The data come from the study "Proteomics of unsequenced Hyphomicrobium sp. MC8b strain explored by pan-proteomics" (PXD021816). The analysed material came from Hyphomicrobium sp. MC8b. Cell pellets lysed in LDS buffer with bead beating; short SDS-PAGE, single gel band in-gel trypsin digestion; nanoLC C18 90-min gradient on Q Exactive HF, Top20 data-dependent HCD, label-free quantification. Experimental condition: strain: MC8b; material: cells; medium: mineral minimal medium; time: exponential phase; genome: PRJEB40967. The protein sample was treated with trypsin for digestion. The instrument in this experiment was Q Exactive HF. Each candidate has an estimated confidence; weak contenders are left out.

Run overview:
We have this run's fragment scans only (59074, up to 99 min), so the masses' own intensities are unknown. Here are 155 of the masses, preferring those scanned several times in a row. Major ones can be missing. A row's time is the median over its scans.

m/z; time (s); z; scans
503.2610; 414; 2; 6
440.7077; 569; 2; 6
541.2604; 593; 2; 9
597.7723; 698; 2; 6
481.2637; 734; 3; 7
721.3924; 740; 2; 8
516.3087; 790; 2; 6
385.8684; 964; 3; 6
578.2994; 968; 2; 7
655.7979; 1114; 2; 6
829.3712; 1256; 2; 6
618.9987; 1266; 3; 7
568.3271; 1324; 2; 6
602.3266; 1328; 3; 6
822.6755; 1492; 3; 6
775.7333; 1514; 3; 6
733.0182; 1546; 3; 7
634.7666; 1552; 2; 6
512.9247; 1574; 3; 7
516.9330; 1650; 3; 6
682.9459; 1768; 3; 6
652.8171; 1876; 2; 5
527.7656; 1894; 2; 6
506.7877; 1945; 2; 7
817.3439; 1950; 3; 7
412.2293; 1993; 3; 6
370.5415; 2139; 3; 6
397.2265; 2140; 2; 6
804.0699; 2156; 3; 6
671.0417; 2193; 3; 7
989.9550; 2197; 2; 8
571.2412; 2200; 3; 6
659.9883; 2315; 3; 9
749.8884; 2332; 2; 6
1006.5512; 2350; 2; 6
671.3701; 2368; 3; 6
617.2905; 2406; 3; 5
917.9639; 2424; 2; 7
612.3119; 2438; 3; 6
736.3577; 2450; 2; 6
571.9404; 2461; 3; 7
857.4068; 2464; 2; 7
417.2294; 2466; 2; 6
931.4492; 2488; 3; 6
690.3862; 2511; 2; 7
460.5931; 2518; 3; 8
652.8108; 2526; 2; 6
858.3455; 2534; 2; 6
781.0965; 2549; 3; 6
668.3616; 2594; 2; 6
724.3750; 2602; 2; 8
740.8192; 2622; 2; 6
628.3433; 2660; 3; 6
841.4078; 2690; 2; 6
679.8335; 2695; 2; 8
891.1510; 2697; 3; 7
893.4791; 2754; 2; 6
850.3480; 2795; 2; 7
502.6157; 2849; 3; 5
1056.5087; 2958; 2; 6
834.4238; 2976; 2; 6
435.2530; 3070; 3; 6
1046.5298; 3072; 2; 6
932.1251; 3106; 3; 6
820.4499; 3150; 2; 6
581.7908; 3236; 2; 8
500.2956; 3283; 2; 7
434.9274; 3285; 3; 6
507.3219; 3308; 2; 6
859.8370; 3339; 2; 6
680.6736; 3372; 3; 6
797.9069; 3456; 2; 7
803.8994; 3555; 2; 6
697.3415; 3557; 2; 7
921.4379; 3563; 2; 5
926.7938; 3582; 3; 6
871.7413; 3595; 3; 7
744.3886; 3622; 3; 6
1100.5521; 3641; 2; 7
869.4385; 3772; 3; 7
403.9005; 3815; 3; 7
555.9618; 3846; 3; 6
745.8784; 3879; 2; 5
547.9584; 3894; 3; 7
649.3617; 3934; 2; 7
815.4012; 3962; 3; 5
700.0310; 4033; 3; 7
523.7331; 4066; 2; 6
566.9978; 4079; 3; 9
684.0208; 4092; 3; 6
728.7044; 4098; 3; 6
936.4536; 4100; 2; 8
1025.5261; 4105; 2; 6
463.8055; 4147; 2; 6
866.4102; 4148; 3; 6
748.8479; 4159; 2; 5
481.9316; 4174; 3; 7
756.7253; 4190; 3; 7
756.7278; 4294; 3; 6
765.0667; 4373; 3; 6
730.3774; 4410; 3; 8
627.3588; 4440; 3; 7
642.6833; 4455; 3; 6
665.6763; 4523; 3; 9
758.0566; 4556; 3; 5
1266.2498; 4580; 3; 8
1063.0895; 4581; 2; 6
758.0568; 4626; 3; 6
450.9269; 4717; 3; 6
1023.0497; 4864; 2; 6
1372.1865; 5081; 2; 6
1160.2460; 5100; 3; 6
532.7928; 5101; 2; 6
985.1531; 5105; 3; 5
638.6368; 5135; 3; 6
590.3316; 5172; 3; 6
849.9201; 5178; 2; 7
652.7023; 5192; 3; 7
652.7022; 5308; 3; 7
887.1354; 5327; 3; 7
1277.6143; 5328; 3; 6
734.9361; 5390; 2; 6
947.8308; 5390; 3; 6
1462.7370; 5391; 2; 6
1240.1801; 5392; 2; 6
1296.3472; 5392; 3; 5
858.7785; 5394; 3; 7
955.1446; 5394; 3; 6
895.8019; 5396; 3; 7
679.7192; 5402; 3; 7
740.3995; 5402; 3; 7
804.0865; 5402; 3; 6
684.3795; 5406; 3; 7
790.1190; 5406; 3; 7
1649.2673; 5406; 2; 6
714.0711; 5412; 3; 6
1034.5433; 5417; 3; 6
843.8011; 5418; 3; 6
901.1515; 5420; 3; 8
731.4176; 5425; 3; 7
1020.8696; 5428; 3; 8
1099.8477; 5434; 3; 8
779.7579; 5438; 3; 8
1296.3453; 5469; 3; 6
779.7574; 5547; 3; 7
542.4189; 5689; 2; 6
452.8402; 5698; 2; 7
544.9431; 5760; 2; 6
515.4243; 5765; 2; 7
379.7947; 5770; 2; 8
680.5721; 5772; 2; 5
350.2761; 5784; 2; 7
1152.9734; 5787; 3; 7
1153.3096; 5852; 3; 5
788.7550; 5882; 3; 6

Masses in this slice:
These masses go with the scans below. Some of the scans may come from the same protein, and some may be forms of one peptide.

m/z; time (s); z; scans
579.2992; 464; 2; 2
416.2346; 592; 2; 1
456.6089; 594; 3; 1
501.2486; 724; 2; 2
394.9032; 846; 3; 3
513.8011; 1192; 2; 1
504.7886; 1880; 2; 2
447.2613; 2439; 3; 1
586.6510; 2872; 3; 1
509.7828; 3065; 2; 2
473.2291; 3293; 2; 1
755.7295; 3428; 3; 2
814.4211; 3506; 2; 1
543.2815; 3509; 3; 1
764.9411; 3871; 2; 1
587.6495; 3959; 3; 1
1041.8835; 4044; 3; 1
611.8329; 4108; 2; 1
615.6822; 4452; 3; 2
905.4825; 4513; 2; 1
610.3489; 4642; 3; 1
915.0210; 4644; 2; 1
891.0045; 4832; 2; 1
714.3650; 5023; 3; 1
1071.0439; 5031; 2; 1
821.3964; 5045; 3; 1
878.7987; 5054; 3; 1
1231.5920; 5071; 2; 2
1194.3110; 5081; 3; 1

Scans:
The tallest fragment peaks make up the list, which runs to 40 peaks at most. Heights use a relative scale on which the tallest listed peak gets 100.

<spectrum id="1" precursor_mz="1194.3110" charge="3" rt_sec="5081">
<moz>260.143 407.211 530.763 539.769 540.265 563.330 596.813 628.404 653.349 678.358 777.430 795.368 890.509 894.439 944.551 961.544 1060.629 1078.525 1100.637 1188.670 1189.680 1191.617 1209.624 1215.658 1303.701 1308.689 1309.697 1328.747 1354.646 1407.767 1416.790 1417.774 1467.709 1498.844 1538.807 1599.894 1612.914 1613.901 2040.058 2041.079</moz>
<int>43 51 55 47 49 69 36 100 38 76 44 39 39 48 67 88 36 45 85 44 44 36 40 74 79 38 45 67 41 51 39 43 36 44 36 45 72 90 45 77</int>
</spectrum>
Peak labels: b2 260.143, b3 407.211, y6 628.404, b5 653.349, y9 944.551, y11 1100.637, y12 1215.658, y13 1328.747, b12 1354.646, b13 1467.709, y15 1498.844, y16 1599.894
Candidate: MKFFVDTADVAEIKELAATGLLDGVTTNPTLVAK at M+2, fairly high, 90%

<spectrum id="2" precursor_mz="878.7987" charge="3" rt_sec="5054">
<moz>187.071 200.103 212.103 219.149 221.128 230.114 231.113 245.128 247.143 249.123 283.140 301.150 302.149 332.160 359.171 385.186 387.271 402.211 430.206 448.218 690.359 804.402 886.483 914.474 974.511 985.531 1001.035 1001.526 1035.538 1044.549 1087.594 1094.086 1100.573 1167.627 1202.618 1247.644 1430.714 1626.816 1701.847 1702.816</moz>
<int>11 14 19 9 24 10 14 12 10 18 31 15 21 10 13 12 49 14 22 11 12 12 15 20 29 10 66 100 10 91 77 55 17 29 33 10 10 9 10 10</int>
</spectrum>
Peak labels: b3 200.103, int. GAT-18 212.103, int. FV-28 219.149, int. TF-28 221.128, int. GAT 230.114, int. TF-18 231.113, int. PF 245.128, int. FV 247.143, int. TF 249.123, b4-18 283.140, b4 301.150, int. SPF 332.160, y3 387.271, b5-18 430.206, b5 448.218, y6 690.359, y7 804.402, y9 974.511, y18^2 1001.035, b20^2 1001.526, y19-18^2 1035.538, y19^2 1044.549, y10 1087.594, y20^2 1094.086, y21^2 1167.627, y11 1202.618, y13 1430.714, y15-17 1626.816
Candidate: AGATFVSPFIGRLDDIGLNGMDVIR, high, 99%

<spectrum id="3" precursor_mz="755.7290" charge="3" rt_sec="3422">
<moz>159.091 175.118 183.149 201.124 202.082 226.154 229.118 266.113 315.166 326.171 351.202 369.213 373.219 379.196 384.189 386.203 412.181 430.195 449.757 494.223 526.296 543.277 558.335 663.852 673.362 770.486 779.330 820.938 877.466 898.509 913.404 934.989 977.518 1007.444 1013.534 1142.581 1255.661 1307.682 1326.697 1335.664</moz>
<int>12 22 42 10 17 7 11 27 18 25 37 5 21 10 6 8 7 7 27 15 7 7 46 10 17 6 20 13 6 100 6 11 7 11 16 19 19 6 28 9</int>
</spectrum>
Peak labels: y1 175.118, int. LS 201.124, int. SN 202.082, int. PK 226.154, int. ID 229.118, b3-18 266.113, int. LSN 315.166, int. PID 326.171, y3 373.219, b4-18 379.196, int. SNIA 386.203, int. DLSN 430.195, y8^2 449.757, b5-18 494.223, int. PKDGK 526.296, y5 558.335, y12^2 663.852, y6 673.362, y15^2 820.938, y16^2 877.466, y8 898.509, y17^2 934.989, y9 1013.534, y11 1255.661, y12 1326.697
Candidate: EGPIDLSNIAVE[Methyl]DPKDGKPTR, low, 60%; else none of these, low, 40%

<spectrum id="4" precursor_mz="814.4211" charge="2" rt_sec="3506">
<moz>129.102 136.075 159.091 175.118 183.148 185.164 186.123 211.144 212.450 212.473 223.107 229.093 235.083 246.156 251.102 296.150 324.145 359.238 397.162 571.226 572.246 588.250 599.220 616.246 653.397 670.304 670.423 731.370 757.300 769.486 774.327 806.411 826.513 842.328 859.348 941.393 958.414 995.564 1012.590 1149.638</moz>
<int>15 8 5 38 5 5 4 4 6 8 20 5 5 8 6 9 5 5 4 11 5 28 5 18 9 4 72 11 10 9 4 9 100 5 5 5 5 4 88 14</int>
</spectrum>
Peak labels: Imm-Y 136.075, Imm-W 159.091, y1 175.118, int. PL-28 183.148, int. PL 211.144, a2 223.107, int. NN 229.093, y2 246.156, b2 251.102, int. HW-28 296.150, int. HW 324.145, y3 359.238, a5 588.250, b5-17 599.220, b5 616.246, y6-17 653.397, y6 670.423, y7 769.486, y8 826.513, b7 859.348, b8-17 941.393, b8 958.414, y9-17 995.564, y9 1012.590
Candidate: SYNNHWGVPLTLAR, high, 99%

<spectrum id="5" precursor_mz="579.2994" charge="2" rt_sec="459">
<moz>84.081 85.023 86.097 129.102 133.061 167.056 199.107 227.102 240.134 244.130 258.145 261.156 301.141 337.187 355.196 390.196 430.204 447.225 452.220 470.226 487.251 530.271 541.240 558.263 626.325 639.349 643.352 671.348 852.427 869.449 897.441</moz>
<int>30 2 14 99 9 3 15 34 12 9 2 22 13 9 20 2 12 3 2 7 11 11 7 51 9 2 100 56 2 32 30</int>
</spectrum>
Peak labels: Imm-K-17 84.081, Imm-L/I 86.097, y1 133.061, y2-17 244.130, y2 261.156, int. PEK-18 337.187, int. PEK 355.196, y3 390.196, b4 430.204, y4-17 470.226, y4 487.251, a5 530.271, b5-17 541.240, b5 558.263, a6 643.352, b6 671.348, a8 869.449, b8 897.441
Candidate: RSGEQIPEKN, high, 99%

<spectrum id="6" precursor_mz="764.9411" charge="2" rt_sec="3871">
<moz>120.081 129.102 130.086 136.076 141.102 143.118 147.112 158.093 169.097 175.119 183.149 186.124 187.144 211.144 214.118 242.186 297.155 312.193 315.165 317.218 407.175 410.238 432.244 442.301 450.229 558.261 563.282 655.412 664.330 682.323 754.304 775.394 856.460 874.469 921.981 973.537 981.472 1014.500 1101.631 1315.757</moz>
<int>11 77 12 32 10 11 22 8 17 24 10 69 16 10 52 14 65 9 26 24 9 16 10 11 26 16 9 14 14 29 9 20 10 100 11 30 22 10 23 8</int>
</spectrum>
Peak labels: y1-18 129.102, y1-17 130.086, y1 147.112, int. PL-28 183.149, a2 186.124, int. PL 211.144, b2 214.118, y2-18 242.186, b3-18 297.155, int. PLT 312.193, b3 315.165, y3 317.218, b4-18 410.238, y4 432.244, int. VTIK 442.301, int. PLTMD 558.261, y5 563.282, b6 655.412, y6 664.330, y8-18 856.460, y8 874.469, y9 973.537, y10 1101.631, y12 1315.757
Candidate: NVTIKVPLTMDGLK, high, 99%

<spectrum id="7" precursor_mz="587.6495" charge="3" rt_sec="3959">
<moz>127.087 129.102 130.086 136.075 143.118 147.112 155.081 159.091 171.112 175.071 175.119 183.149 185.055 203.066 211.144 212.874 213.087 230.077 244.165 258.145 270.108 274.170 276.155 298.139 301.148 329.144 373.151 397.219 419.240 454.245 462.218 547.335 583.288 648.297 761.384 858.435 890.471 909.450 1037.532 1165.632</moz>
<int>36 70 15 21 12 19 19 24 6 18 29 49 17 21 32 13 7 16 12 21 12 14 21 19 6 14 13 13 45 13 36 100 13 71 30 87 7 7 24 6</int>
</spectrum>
Peak labels: a2 127.087, y1-18 129.102, y1-17 130.086, y1 147.112, b2 155.081, int. DGG 230.077, b3 270.108, y4^2 274.170, int. DGGV 329.144, y4 547.335, y7 890.471, y8 1037.532, y9 1165.632
Candidate: GPDGGVIKFDIDPFRK, fairly high, 90%

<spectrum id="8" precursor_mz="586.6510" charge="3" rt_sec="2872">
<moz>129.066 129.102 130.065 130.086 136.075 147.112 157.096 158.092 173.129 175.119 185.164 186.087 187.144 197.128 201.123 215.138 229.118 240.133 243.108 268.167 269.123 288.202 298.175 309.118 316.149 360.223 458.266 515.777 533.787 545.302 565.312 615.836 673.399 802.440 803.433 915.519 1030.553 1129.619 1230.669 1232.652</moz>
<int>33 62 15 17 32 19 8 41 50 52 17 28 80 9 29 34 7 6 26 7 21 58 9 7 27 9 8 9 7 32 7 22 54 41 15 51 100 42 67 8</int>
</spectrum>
Peak labels: b2 129.066, y1-17 158.092, int. TV-28 173.129, y1 175.119, int. AN 186.087, int. TL-28 187.144, int. TL-18 197.128, int. TV 201.123, int. TL 215.138, int. DL 229.118, b3 243.108, y2 288.202, int. TVD 316.149, y7^2 458.266, y8^2 515.777, y4 545.302, y9^2 565.312, y10^2 615.836, y5 673.399, y6 802.440, y7 915.519, y8 1030.553, y9 1129.619, y10 1230.669
Candidate: GANATLTVDLEKQEIR, high, 99%

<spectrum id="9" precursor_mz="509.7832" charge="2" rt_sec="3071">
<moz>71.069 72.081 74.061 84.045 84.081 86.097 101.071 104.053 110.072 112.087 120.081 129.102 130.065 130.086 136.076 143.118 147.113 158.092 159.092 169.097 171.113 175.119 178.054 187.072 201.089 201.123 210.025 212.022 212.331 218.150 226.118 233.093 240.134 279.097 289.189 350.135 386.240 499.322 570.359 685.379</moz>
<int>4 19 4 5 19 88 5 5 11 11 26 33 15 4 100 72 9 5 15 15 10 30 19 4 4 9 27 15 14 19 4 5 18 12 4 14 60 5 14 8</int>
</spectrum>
Peak labels: Imm-K-17 84.081, Imm-L/I 86.097, y1-18 129.102, y1-17 130.086, Imm-Y 136.076, a2 143.118, y1 147.113, int. PA 169.097, b2 171.113, int. DA 187.072, y2-17 201.123, y2 218.150, int. PAA 240.134, int. YD 279.097, y3 289.189, int. YDA 350.135, y4 386.240, y5 499.322, y6 570.359, y7 685.379
Candidate: GLYDALPAAK, high, 99%

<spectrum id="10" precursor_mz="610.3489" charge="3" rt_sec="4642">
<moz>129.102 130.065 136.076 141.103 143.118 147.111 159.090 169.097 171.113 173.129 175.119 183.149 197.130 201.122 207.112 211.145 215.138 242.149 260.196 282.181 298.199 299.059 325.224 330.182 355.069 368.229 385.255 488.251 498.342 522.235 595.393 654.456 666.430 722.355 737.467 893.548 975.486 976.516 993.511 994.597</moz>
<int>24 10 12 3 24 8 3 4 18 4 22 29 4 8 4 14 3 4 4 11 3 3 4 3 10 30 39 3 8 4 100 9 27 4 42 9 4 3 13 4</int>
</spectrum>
Peak labels: int. AP-28 141.103, int. VA-28 143.118, int. AP 169.097, int. VA 171.113, int. TV-28 173.129, y1 175.119, int. PL-28 183.149, int. LT-18 197.130, int. TV 201.122, int. PL 211.145, int. LT 215.138, int. VAA 242.149, int. APL 282.181, y5^2 298.199, y3-17 368.229, y3 385.255, b9-18^2 488.251, y4 498.342, b4 522.235, y5 595.393, y6 666.430, b6 722.355, y7 737.467, y9 893.548, b9-18 975.486, b9 993.511, y10 994.597
Candidate: MDKFTVLTGVAAPLPIR, high, 99%

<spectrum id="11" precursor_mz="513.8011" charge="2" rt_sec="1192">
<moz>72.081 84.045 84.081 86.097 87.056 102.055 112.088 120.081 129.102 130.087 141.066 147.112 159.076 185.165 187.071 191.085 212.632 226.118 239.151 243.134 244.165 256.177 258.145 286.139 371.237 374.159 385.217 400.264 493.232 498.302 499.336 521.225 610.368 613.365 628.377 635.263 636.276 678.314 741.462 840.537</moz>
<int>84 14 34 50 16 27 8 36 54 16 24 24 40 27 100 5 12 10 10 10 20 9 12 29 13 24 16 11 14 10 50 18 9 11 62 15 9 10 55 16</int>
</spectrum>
Peak labels: Imm-V 72.081, Imm-E-18 84.045, Imm-K-17 84.081, Imm-L/I 86.097, Imm-E 102.055, Imm-R-17 112.088, y1-18 129.102, y1-17 130.087, y1 147.112, a2 159.076, b2 187.071, int. IE 243.134, y2 244.165, int. VR 256.177, a3 258.145, b3 286.139, y6^2 371.237, int. EVR 385.217, y3 400.264, int. IEVR 498.302, y4 499.336, y5-18 610.368, y5 628.377, y6 741.462, y7 840.537
Candidate: GEVIEVRPK, high, 99%

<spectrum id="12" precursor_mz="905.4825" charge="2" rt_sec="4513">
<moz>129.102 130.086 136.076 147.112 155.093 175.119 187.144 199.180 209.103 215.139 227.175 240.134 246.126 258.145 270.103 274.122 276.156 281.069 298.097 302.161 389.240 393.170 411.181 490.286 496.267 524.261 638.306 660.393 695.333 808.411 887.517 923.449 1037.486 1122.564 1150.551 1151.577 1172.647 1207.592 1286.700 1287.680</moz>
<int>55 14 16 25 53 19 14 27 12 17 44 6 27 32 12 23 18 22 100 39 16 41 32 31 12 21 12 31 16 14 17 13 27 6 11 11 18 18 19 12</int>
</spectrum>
Peak labels: y1-18 129.102, y1-17 130.086, y1 147.112, int. LT-28 187.144, int. LL-28 199.180, int. LT 215.139, int. LL 227.175, int. C[Carbamidomethyl]L-28 246.126, y2-18 258.145, a2 270.103, int. C[Carbamidomethyl]L 274.122, y2 276.156, b2 298.097, y3 389.240, b3-18 393.170, b3 411.181, y4 490.286, a4 496.267, b4 524.261, b5 638.306, y6 660.393, b6 695.333, b7 808.411, y8 887.517, b8 923.449, b9 1037.486, b10 1150.551, y11 1172.647, b11 1207.592, y12 1286.700
Candidate: HC[Carbamidomethyl]LLNGLDNIGLTLEK, high, 99%

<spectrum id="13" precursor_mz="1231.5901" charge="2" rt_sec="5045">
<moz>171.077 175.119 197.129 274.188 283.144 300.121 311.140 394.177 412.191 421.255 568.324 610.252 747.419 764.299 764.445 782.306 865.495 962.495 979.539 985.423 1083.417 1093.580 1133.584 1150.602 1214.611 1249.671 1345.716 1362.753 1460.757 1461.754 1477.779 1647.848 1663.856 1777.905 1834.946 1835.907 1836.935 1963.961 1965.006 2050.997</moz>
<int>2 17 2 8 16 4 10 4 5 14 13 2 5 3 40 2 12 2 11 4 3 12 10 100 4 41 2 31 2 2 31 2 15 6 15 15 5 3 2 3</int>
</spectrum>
Peak labels: y1 175.119, int. PV 197.129, y2 274.188, a2 283.144, b2 311.140, b3-18 394.177, b3 412.191, y3 421.255, y4 568.324, b5-18 610.252, y6-17 747.419, y6 764.445, b7-17 782.306, y7 865.495, y8 979.539, b9-17 1083.417, y9 1093.580, y10-17 1133.584, y10 1150.602, y11 1249.671, y12-17 1345.716, y12 1362.753, y13-17 1460.757, y13-17 iso1 1461.754, y13 1477.779, y14 1663.856, y15 1777.905, y17 1963.961, y18 2050.997
Candidate: FYTSEGNWDLVGNNTPVFFVR, high, 99%

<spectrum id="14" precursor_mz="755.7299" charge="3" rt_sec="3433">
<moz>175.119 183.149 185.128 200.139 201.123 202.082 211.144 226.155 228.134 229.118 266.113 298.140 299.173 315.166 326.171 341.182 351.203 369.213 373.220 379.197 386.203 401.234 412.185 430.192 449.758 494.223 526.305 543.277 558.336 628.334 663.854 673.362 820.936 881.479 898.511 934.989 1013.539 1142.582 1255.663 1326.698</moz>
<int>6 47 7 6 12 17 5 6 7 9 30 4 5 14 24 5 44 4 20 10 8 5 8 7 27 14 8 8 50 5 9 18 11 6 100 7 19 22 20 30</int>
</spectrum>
Peak labels: int. PI-28 183.149, int. LA 185.128, int. NL-28 200.139, int. LS 201.123, int. SN 202.082, int. PI 211.144, int. PK 226.155, int. NL 228.134, int. ID 229.118, b3-18 266.113, int. NLA 299.173, int. LSN 315.166, int. PID 326.171, int. DPK 341.182, y3 373.220, b4-18 379.197, int. SNLA 386.203, y7^2 401.234, int. DLSN 430.192, y8^2 449.758, b5-18 494.223, y5 558.336, y11^2 628.334, y12^2 663.854, y6 673.362, y15^2 820.936, y8-17 881.479, y8 898.511, y17^2 934.989, y9 1013.539, y10 1142.582, y11 1255.663, y12 1326.698
Candidate: EGPIDLSNLAIEDPKDGKPSR[Methyl], low, 40%; else EGPIDLSNLAIEDPKDGK[Methyl]PSR, very low, 30%; else none of these, very low, 30%
These differ only in where the modification sits.

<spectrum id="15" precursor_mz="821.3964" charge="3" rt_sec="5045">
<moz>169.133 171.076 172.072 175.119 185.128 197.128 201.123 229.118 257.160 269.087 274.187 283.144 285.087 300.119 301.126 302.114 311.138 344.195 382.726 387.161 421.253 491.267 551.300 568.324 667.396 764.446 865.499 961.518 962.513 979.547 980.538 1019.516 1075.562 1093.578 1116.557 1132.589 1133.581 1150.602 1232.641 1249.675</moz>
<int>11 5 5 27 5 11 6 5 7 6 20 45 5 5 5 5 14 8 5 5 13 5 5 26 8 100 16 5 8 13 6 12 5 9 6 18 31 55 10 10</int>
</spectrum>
Same neutral mass as scan 13, at another charge and at about the same time. The peaks in common include scan 13's y3, y4, y6, y7, y8, y9, y10 and y11.
Peak labels: int. PV-28 169.133, int. GN 172.072, y1 175.119, int. PV 197.128, int. DL-28 201.123, int. DL 229.118, y2-17 257.160, y2 274.187, a2 283.144, int. WD 302.114, b2 311.138, int. PVF 344.195, y6^2 382.726, int. GNNT 387.161, y3 421.253, int. PVFF 491.267, y4-17 551.300, y4 568.324, y5 667.396, y6 764.446, y7 865.499, y8-18 961.518, y8-17 962.513, y8 979.547, y9-18 1075.562, y9 1093.578, y10-18 1132.589, y10-17 1133.581, y10 1150.602, y11-17 1232.641, y11 1249.675
Candidate: FYTSEGNWDLVGNNTPVFFVR, high, 99%

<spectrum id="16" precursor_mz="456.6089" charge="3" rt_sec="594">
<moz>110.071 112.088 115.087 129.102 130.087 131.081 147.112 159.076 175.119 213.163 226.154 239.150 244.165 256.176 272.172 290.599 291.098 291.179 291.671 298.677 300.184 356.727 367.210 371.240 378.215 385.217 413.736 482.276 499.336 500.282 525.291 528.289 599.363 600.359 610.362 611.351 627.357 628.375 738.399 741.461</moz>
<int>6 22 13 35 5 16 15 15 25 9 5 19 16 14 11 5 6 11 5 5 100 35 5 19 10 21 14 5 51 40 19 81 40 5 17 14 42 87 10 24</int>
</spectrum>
Relative to scan 11, this peptide measures about 341.22 Da heavier. Shared peaks include scan 11's y1, y2, y4, y5, y6 and y6^2. Shifted by that mass: scan 11's b2 to 528.289 (b5 here), b3 to 627.357 (b6 here).
Peak labels: Imm-R-17 112.088, y1-18 129.102, y1-17 130.087, y1 147.112, y2-18 226.154, y2 244.165, int. VR 256.176, int. EVR-18 367.210, y6^2 371.240, int. EVR 385.217, y4 499.336, b5 528.289, a6 599.363, y5-18 610.362, b11^2 611.351, b6 627.357, y5 628.375, y6 741.461
Candidate: GKRGEVIEVRPK, high, 99%

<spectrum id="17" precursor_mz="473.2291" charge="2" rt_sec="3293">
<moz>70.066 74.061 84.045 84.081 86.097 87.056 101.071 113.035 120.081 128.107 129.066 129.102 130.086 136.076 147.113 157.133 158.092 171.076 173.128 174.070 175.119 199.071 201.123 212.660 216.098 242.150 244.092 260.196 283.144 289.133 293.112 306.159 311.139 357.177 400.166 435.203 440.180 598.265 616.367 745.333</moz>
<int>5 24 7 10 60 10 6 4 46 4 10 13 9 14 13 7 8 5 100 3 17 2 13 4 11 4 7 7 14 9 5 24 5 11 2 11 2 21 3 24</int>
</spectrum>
Peak labels: Imm-E-18 84.045, Imm-L/I 86.097, Imm-F 120.081, Imm-Y 136.076, y1-17 158.092, a2 173.128, y1 175.119, b2 201.123, int. FY-28 283.144, y2-17 289.133, int. YE 293.112, y2 306.159, int. FY 311.139, y3 435.203, int. FYE 440.180, y4 598.265, y5 745.333
Candidate: SLFYEMR, high, 99%

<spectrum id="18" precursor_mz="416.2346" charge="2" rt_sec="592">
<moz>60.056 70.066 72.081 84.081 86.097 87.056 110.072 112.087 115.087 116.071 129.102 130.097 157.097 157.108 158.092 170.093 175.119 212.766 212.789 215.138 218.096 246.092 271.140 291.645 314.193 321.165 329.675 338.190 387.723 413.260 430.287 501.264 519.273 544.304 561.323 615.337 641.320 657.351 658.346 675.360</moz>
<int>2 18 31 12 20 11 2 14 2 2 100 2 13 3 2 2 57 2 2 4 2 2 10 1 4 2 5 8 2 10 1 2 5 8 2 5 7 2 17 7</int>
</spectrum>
Peak labels: Imm-V 72.081, Imm-N 87.056, Imm-R-17 112.087, a2 129.102, b2 157.097, y1-18 157.108, y1-17 158.092, y1 175.119, int. NM-28 218.096, int. NM 246.092, b3 271.140, y2-17 314.193, y5-17^2 329.675, y5^2 338.190, y6^2 387.723, y3-17 413.260, y3 430.287, y4-17 544.304, y4 561.323, b6 657.351, y5-17 658.346
Candidate: GVNMVRR, fairly high, 85%; else none of these, very low, 15%

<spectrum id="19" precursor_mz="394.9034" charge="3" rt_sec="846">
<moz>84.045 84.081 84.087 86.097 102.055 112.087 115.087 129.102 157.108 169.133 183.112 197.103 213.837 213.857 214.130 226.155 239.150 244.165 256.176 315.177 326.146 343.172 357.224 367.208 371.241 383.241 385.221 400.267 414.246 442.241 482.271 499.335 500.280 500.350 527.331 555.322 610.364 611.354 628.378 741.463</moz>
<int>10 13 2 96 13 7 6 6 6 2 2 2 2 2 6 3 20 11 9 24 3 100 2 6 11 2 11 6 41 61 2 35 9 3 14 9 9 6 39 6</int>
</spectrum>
Compared with scan 11, this peptide measures about 156.10 Da heavier. Shared peaks include scan 11's y2, y3, y4, y5 and y6. Shifted by that mass: that scan's b2 to 343.172 (b3 here), b3 to 442.241 (b4 here).
Peak labels: Imm-E-18 84.045, Imm-K-17 84.081, Imm-L/I 86.097, Imm-E 102.055, Imm-R-17 112.087, y1-18 129.102, b2-17 197.103, b2 214.130, y2-18 226.155, y2 244.165, int. VR 256.176, a3 315.177, b3-17 326.146, b3 343.172, int. EVR-18 367.208, y3-17 383.241, int. EVR 385.221, y3 400.267, a4 414.246, b4 442.241, int. EVRP 482.271, y4 499.335, a5 527.331, b5 555.322, y5-18 610.364, y5-17 611.354, y5 628.378, y6 741.463
Candidate: RGEVIEVRPK, high, 99%

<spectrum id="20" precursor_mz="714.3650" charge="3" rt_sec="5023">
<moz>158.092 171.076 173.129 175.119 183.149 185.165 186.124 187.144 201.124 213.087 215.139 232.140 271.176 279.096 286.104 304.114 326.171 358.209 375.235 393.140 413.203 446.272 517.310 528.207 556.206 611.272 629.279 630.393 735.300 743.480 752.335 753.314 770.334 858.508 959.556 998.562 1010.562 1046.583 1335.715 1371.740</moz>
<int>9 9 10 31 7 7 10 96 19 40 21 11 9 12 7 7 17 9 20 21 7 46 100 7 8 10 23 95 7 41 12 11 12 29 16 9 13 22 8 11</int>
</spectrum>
Peak labels: y1-17 158.092, int. LS-28 173.129, y1 175.119, a2 187.144, int. LS 201.124, int. PD 213.087, b2 215.139, y2-17 271.176, int. YD 279.096, int. STD-18 286.104, int. STD 304.114, int. PDL 326.171, y3-17 358.209, y3 375.235, int. YDN 393.140, int. PDLS 413.203, y4 446.272, y5 517.310, int. YDNY 556.206, int. PDLSTD 629.279, y6 630.393, y7 743.480, b6-17 753.314, b6 770.334, y8 858.508, y9 959.556, y10 1046.583, y13 1371.740
Candidate: TIYDNYPDLSTDILAASIR, high, 99%

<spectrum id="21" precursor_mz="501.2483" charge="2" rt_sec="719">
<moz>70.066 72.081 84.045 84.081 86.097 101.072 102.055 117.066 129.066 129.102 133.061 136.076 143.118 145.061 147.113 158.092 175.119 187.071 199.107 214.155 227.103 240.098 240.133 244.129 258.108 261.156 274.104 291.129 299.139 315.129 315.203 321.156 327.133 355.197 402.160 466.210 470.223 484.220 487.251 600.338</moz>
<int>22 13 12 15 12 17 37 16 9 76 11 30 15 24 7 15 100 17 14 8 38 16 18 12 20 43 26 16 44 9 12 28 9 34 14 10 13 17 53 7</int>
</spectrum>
Relative to scan 5, the neutral mass is about 156.10 Da lighter. Shared peaks include that scan's y1, y2 and y4. Moved by the same mass: scan 5's b4 to 274.104 (b3 here), b5 to 402.160 (b4 here).
Peak labels: Imm-P 70.066, Imm-E-18 84.045, Imm-K-17 84.081, Imm-L/I 86.097, Imm-Q 101.072, Imm-E 102.055, a2 117.066, y1 133.061, b2 145.061, y4^2 244.129, y2 261.156, b3 274.104, int. GEQ 315.129, int. PEK 355.197, b4 402.160, y4-17 470.223, y4 487.251, y5 600.338
Candidate: SGEQIPEKN, high, 99%

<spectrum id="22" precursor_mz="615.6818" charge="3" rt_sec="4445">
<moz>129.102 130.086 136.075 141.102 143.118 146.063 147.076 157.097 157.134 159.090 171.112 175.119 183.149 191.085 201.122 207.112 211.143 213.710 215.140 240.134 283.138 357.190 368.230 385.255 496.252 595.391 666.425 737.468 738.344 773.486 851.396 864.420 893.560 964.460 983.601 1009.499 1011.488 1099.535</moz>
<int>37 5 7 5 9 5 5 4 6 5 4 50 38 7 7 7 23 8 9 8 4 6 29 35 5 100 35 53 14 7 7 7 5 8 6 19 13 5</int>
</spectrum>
Against scan 10, this peptide measures about 16.00 Da heavier. Shared peaks include scan 10's y1, y3, y5, y6, y7 and y9. Shifted by that mass: scan 10's b6 to 738.344, b9 to 1009.499.
Peak labels: int. GV-28 129.102, int. VA-28 143.118, int. GV 157.097, int. VA 171.112, y1 175.119, int. PL-28 183.149, int. TV 201.122, int. PL 211.143, int. LT 215.140, int. AAP 240.134, y3-17 368.230, y3 385.255, b9-18^2 496.252, y5 595.391, y6 666.425, y7 737.468, b6 738.344, y9 893.560, b9 1009.499
Candidate: M[Oxidation]DKFTVLTGVAAPLPIR, high, 99%

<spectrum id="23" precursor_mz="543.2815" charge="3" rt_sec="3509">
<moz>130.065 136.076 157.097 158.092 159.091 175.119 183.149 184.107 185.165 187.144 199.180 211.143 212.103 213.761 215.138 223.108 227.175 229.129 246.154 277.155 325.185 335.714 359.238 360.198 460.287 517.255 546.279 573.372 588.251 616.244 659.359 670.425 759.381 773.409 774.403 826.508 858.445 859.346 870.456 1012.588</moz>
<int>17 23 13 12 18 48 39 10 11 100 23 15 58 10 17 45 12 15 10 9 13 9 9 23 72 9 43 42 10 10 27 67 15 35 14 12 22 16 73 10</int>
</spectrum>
Same neutral mass as scan 4, in a different charge state and at about the same time. Recurring here: that scan's b5, b7, y1, y2, y3, y6, y8 and y9.
Peak labels: Imm-Y 136.076, int. GV 157.097, y1-17 158.092, Imm-W 159.091, y1 175.119, int. PL-28 183.149, int. LT-28 187.144, int. PL 211.143, int. LT 215.138, a2 223.108, y2-17 229.129, y2 246.154, y6^2 335.714, y3 359.238, y4 460.287, y5 573.372, a5 588.251, b5 616.244, y6 670.425, y8 826.508, b7 859.346, y9 1012.588
Candidate: SYNNHWGVPLTLAR, high, 99%

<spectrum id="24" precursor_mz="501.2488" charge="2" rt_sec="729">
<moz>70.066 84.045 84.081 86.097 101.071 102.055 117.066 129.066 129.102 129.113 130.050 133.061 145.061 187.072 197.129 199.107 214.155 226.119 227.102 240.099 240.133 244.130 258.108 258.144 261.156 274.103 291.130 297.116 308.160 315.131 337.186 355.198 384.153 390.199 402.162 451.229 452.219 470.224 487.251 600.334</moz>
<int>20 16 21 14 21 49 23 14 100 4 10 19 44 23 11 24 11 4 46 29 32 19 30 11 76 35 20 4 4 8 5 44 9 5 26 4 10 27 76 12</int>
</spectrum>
The same precursor as scan 21 and at about the same time. Recurring here: that scan's b2, b3, b4, y1, y2, y4, y4^2 and y5.
Peak labels: Imm-P 70.066, Imm-E-18 84.045, Imm-K-17 84.081, Imm-L/I 86.097, Imm-Q 101.071, Imm-E 102.055, a2 117.066, y1 133.061, b2 145.061, int. GE 187.072, int. PE-28 199.107, int. PE 227.102, int. EQ-18 240.099, int. EK-18 240.133, y4^2 244.130, int. EQ 258.108, int. EK 258.144, y2 261.156, b3 274.103, int. GEQ 315.131, int. PEK-18 337.186, int. PEK 355.198, b4-18 384.153, y3 390.199, b4 402.162, y4-17 470.224, y4 487.251, y5 600.334
Candidate: SGEQIPEKN, high, 99%

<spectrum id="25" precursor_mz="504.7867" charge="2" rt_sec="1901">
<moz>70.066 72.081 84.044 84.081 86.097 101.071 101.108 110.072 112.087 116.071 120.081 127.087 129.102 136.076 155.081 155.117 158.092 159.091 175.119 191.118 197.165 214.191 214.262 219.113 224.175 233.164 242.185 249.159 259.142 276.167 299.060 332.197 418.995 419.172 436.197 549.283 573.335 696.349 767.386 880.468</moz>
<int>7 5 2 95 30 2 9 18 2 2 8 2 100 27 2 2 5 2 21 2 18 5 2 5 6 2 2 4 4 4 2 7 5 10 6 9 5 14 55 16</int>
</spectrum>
Peak labels: Imm-K-17 84.081, Imm-L/I 86.097, a1 101.108, Imm-R-17 112.087, Imm-F 120.081, y1-17 158.092, y1 175.119, a2 214.191, b2-18 224.175, b2 242.185, int. IFA 332.197, y6 767.386, y7 880.468
Candidate: KITC[Carbamidomethyl]IFAR, low, 60%; else none of these, low, 40%

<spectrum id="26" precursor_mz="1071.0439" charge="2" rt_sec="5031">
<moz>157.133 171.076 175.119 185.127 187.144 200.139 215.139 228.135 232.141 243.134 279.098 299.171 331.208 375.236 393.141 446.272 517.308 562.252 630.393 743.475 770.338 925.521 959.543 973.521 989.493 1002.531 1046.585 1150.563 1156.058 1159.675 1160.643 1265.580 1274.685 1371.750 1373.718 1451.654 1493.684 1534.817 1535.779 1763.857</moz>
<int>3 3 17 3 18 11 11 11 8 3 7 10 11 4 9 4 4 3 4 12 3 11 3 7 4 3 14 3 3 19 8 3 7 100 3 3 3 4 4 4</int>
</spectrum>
Same neutral mass as scan 20, at another charge and at about the same time. The peaks in common include scan 20's y3, y4, y5, y6, y7, y9, y10 and y13.
Peak labels: int. LA-28 157.133, y1 175.119, int. LA 185.127, a2 187.144, b2 215.139, int. YD 279.098, y3 375.236, int. YDN 393.141, y4 446.272, y5 517.308, y6 630.393, y7 743.475, b6 770.338, y9 959.543, y10 1046.585, y11 1159.675, b11-18 1265.580, y12 1274.685, y13 1371.750, b13-18 1493.684, y14 1534.817, y16 1763.857
Candidate: TIYDNYPDLSTDILAASIR, high, 99%

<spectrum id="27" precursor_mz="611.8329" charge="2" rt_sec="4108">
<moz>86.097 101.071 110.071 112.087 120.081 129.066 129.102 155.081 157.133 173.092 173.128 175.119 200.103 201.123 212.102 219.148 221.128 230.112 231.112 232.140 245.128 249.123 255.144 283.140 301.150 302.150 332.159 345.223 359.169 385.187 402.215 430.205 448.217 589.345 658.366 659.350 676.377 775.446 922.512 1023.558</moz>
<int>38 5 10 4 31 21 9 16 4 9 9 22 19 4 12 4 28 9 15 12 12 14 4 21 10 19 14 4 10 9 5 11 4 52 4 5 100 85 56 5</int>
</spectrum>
Against scan 2, this peptide measures about 1411.72 Da lighter. Recurring here: that scan's b3, b4 and b5.
Peak labels: Imm-L/I 86.097, a2 101.071, Imm-R-17 112.087, Imm-F 120.081, b2 129.066, int. AT-18 155.081, int. AT 173.092, y1 175.119, b3 200.103, int. GAT-18 212.102, int. TF-28 221.128, int. GAT 230.112, int. TF-18 231.112, y2 232.140, int. PF 245.128, int. TF 249.123, b4-18 283.140, b4 301.150, int. SPF 332.159, y3 345.223, b5-18 430.205, b5 448.217, y5 589.345, y6-18 658.366, y6-17 659.350, y6 676.377, y7 775.446, y8 922.512, y9 1023.558
Candidate: AGATFVSPFIGR, high, 99%

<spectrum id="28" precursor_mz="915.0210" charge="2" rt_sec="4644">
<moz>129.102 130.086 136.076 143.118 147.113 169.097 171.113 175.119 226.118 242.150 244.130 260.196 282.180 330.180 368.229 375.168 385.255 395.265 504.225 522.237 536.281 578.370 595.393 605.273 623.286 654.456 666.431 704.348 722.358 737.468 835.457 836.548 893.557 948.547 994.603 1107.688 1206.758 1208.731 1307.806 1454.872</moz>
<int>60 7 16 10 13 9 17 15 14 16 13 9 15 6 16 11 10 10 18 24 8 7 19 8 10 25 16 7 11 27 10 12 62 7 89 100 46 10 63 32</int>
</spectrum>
The same neutral mass as scan 10, in a different charge state and at about the same time. Recurring here: that scan's b6, y1, y3, y5, y6, y7, y9 and y10.
Peak labels: int. VA-28 143.118, int. AP 169.097, int. VA 171.113, y1 175.119, int. VAA 242.150, int. DK 244.130, int. APL 282.180, y3-17 368.229, b3 375.168, y3 385.255, b4-18 504.225, b4 522.237, y5-17 578.370, y5 595.393, b5-18 605.273, b5 623.286, y6 666.431, b6-18 704.348, b6 722.358, y7 737.468, y9 893.557, y10 994.603, y11 1107.688, y12 1206.758, y13 1307.806, y14 1454.872
Candidate: MDKFTVLTGVAAPLPIR, high, 99%

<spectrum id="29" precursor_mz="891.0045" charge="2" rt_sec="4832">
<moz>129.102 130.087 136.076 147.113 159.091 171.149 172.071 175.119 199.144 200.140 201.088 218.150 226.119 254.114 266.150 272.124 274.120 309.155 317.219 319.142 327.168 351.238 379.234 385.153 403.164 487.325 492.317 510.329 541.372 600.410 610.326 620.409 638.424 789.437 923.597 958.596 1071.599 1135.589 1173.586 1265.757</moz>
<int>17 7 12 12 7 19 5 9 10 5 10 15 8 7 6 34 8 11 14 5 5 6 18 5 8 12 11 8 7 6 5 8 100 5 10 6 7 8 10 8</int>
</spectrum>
Peak labels: y1-18 129.102, y1-17 130.087, y1 147.113, b2 201.088, b3-18 254.114, int. PPA 266.150, b3 272.124, int. AAM 274.120, int. IPPA 379.234, b4-18 385.153, b4 403.164, int. PPAIL 492.317, y5 541.372, y6 638.424, y9 923.597, y13 1265.757
Candidate: EAAMIGADVATIPPAILK, fairly high, 90%

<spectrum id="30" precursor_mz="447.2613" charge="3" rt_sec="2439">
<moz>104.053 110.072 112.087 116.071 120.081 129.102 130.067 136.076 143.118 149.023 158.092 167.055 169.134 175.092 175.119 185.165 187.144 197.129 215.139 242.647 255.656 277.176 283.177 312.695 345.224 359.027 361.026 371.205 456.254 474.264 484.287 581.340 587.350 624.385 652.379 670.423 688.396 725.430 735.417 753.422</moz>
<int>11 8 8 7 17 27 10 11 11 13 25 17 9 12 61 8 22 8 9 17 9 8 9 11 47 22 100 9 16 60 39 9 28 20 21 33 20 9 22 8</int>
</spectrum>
Peak labels: Imm-R-17 112.087, y1-17 158.092, y1 175.119, a2 185.165, int. TL-28 187.144, int. TL-18 197.129, int. TL 215.139, b4^2 242.647, y3 345.224, int. VRD 371.205, y4-18 456.254, y4 474.264, b4 484.287, b5 581.340, y5 587.350, a6 624.385, b6 652.379, y6 688.396, a7 725.430, b7-18 735.417, b7 753.422
Candidate: LVRDPATLEGLR, high, 99%

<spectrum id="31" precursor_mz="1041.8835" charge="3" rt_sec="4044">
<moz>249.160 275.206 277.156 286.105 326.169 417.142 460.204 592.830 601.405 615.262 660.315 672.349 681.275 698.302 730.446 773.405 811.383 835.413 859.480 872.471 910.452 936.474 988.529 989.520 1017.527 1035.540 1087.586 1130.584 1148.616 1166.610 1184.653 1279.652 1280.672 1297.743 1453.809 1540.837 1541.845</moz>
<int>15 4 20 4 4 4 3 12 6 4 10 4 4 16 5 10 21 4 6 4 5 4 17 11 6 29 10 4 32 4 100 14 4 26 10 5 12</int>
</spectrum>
Peak labels: none made
Candidate: unidentified

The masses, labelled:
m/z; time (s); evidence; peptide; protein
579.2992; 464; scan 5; RSGEQIPEKN; rplX
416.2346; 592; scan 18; GVNMVRR; rplX
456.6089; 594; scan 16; GKRGEVIEVRPK; rplX
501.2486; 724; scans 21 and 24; SGEQIPEKN; rplX
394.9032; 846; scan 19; RGEVIEVRPK; rplX
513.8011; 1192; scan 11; GEVIEVRPK; rplX
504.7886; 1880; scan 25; KITC[Carbamidomethyl]IFAR (uncertain); PTS IIA-like nitrogen-regulatory protein PtsN (A0A1I7MUA7), if the peptide is right
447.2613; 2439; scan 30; LVRDPATLEGLR; PTS IIA-like nitrogen-regulatory protein PtsN (A0A1I7MUA7)
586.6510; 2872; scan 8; GANATLTVDLEKQEIR; leuD
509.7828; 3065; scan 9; GLYDALPAAK; murF
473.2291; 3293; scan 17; SLFYEMR; leuD
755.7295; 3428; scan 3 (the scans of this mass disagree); EGPIDLSNIAVE[Methyl]DPKDGKPTR (uncertain); rplX, if the peptide is right
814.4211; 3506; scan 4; SYNNHWGVPLTLAR; murF
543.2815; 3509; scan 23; SYNNHWGVPLTLAR; murF
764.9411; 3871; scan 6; NVTIKVPLTMDGLK; tal
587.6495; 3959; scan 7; GPDGGVIKFDIDPFRK; leuD
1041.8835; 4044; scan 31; unlabelled; -
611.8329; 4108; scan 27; AGATFVSPFIGR; tal
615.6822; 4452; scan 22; M[Oxidation]DKFTVLTGVAAPLPIR; leuD
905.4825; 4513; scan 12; HC[Carbamidomethyl]LLNGLDNIGLTLEK; leuD
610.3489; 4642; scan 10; MDKFTVLTGVAAPLPIR; leuD
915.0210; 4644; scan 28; MDKFTVLTGVAAPLPIR; leuD
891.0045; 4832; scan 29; EAAMIGADVATIPPAILK; tal
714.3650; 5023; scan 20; TIYDNYPDLSTDILAASIR; a variant or close relative of tal
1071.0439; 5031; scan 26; TIYDNYPDLSTDILAASIR; a variant or close relative of tal
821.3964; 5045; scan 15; FYTSEGNWDLVGNNTPVFFVR; -
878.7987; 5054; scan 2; AGATFVSPFIGRLDDIGLNGMDVIR; tal
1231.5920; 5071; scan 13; FYTSEGNWDLVGNNTPVFFVR; -
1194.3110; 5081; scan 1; MKFFVDTADVAEIKELAATGLLDGVTTNPTLVAK at M+2; tal

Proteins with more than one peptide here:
- Scans 1, 2, 6, 20, 26, 27 and 29: 6 peptides of Probable transaldolase (tal, N0BBE3, Hyphomicrobium denitrificans) or of its close relatives.
- Scans 4, 9 and 23: 2 peptides of UDP-N-acetylmuramoyl-tripeptide--D-alanyl-D-alanine ligase (murF, A0A1I7MU09, Hyphomicrobium facile). These scans cover residues 140-153 and 410-419 of its 472 residues.
- Scans 5, 11, 16, 18, 19, 21 and 24: 6 peptides of Large ribosomal subunit protein uL24 (rplX, N0B5A9, Hyphomicrobium denitrificans). These scans cover residues 21-32, 40-46 and 99-108 of its 108 residues. Scans 3 and 14 may belong here too.
- Scans 7, 8, 10, 12, 17, 22 and 28: 5 peptides of 3-isopropylmalate dehydratase small subunit (leuD, N0BHR7, Hyphomicrobium denitrificans). These scans cover residues 1-17, 41-47 and 137-184 of its 202 residues.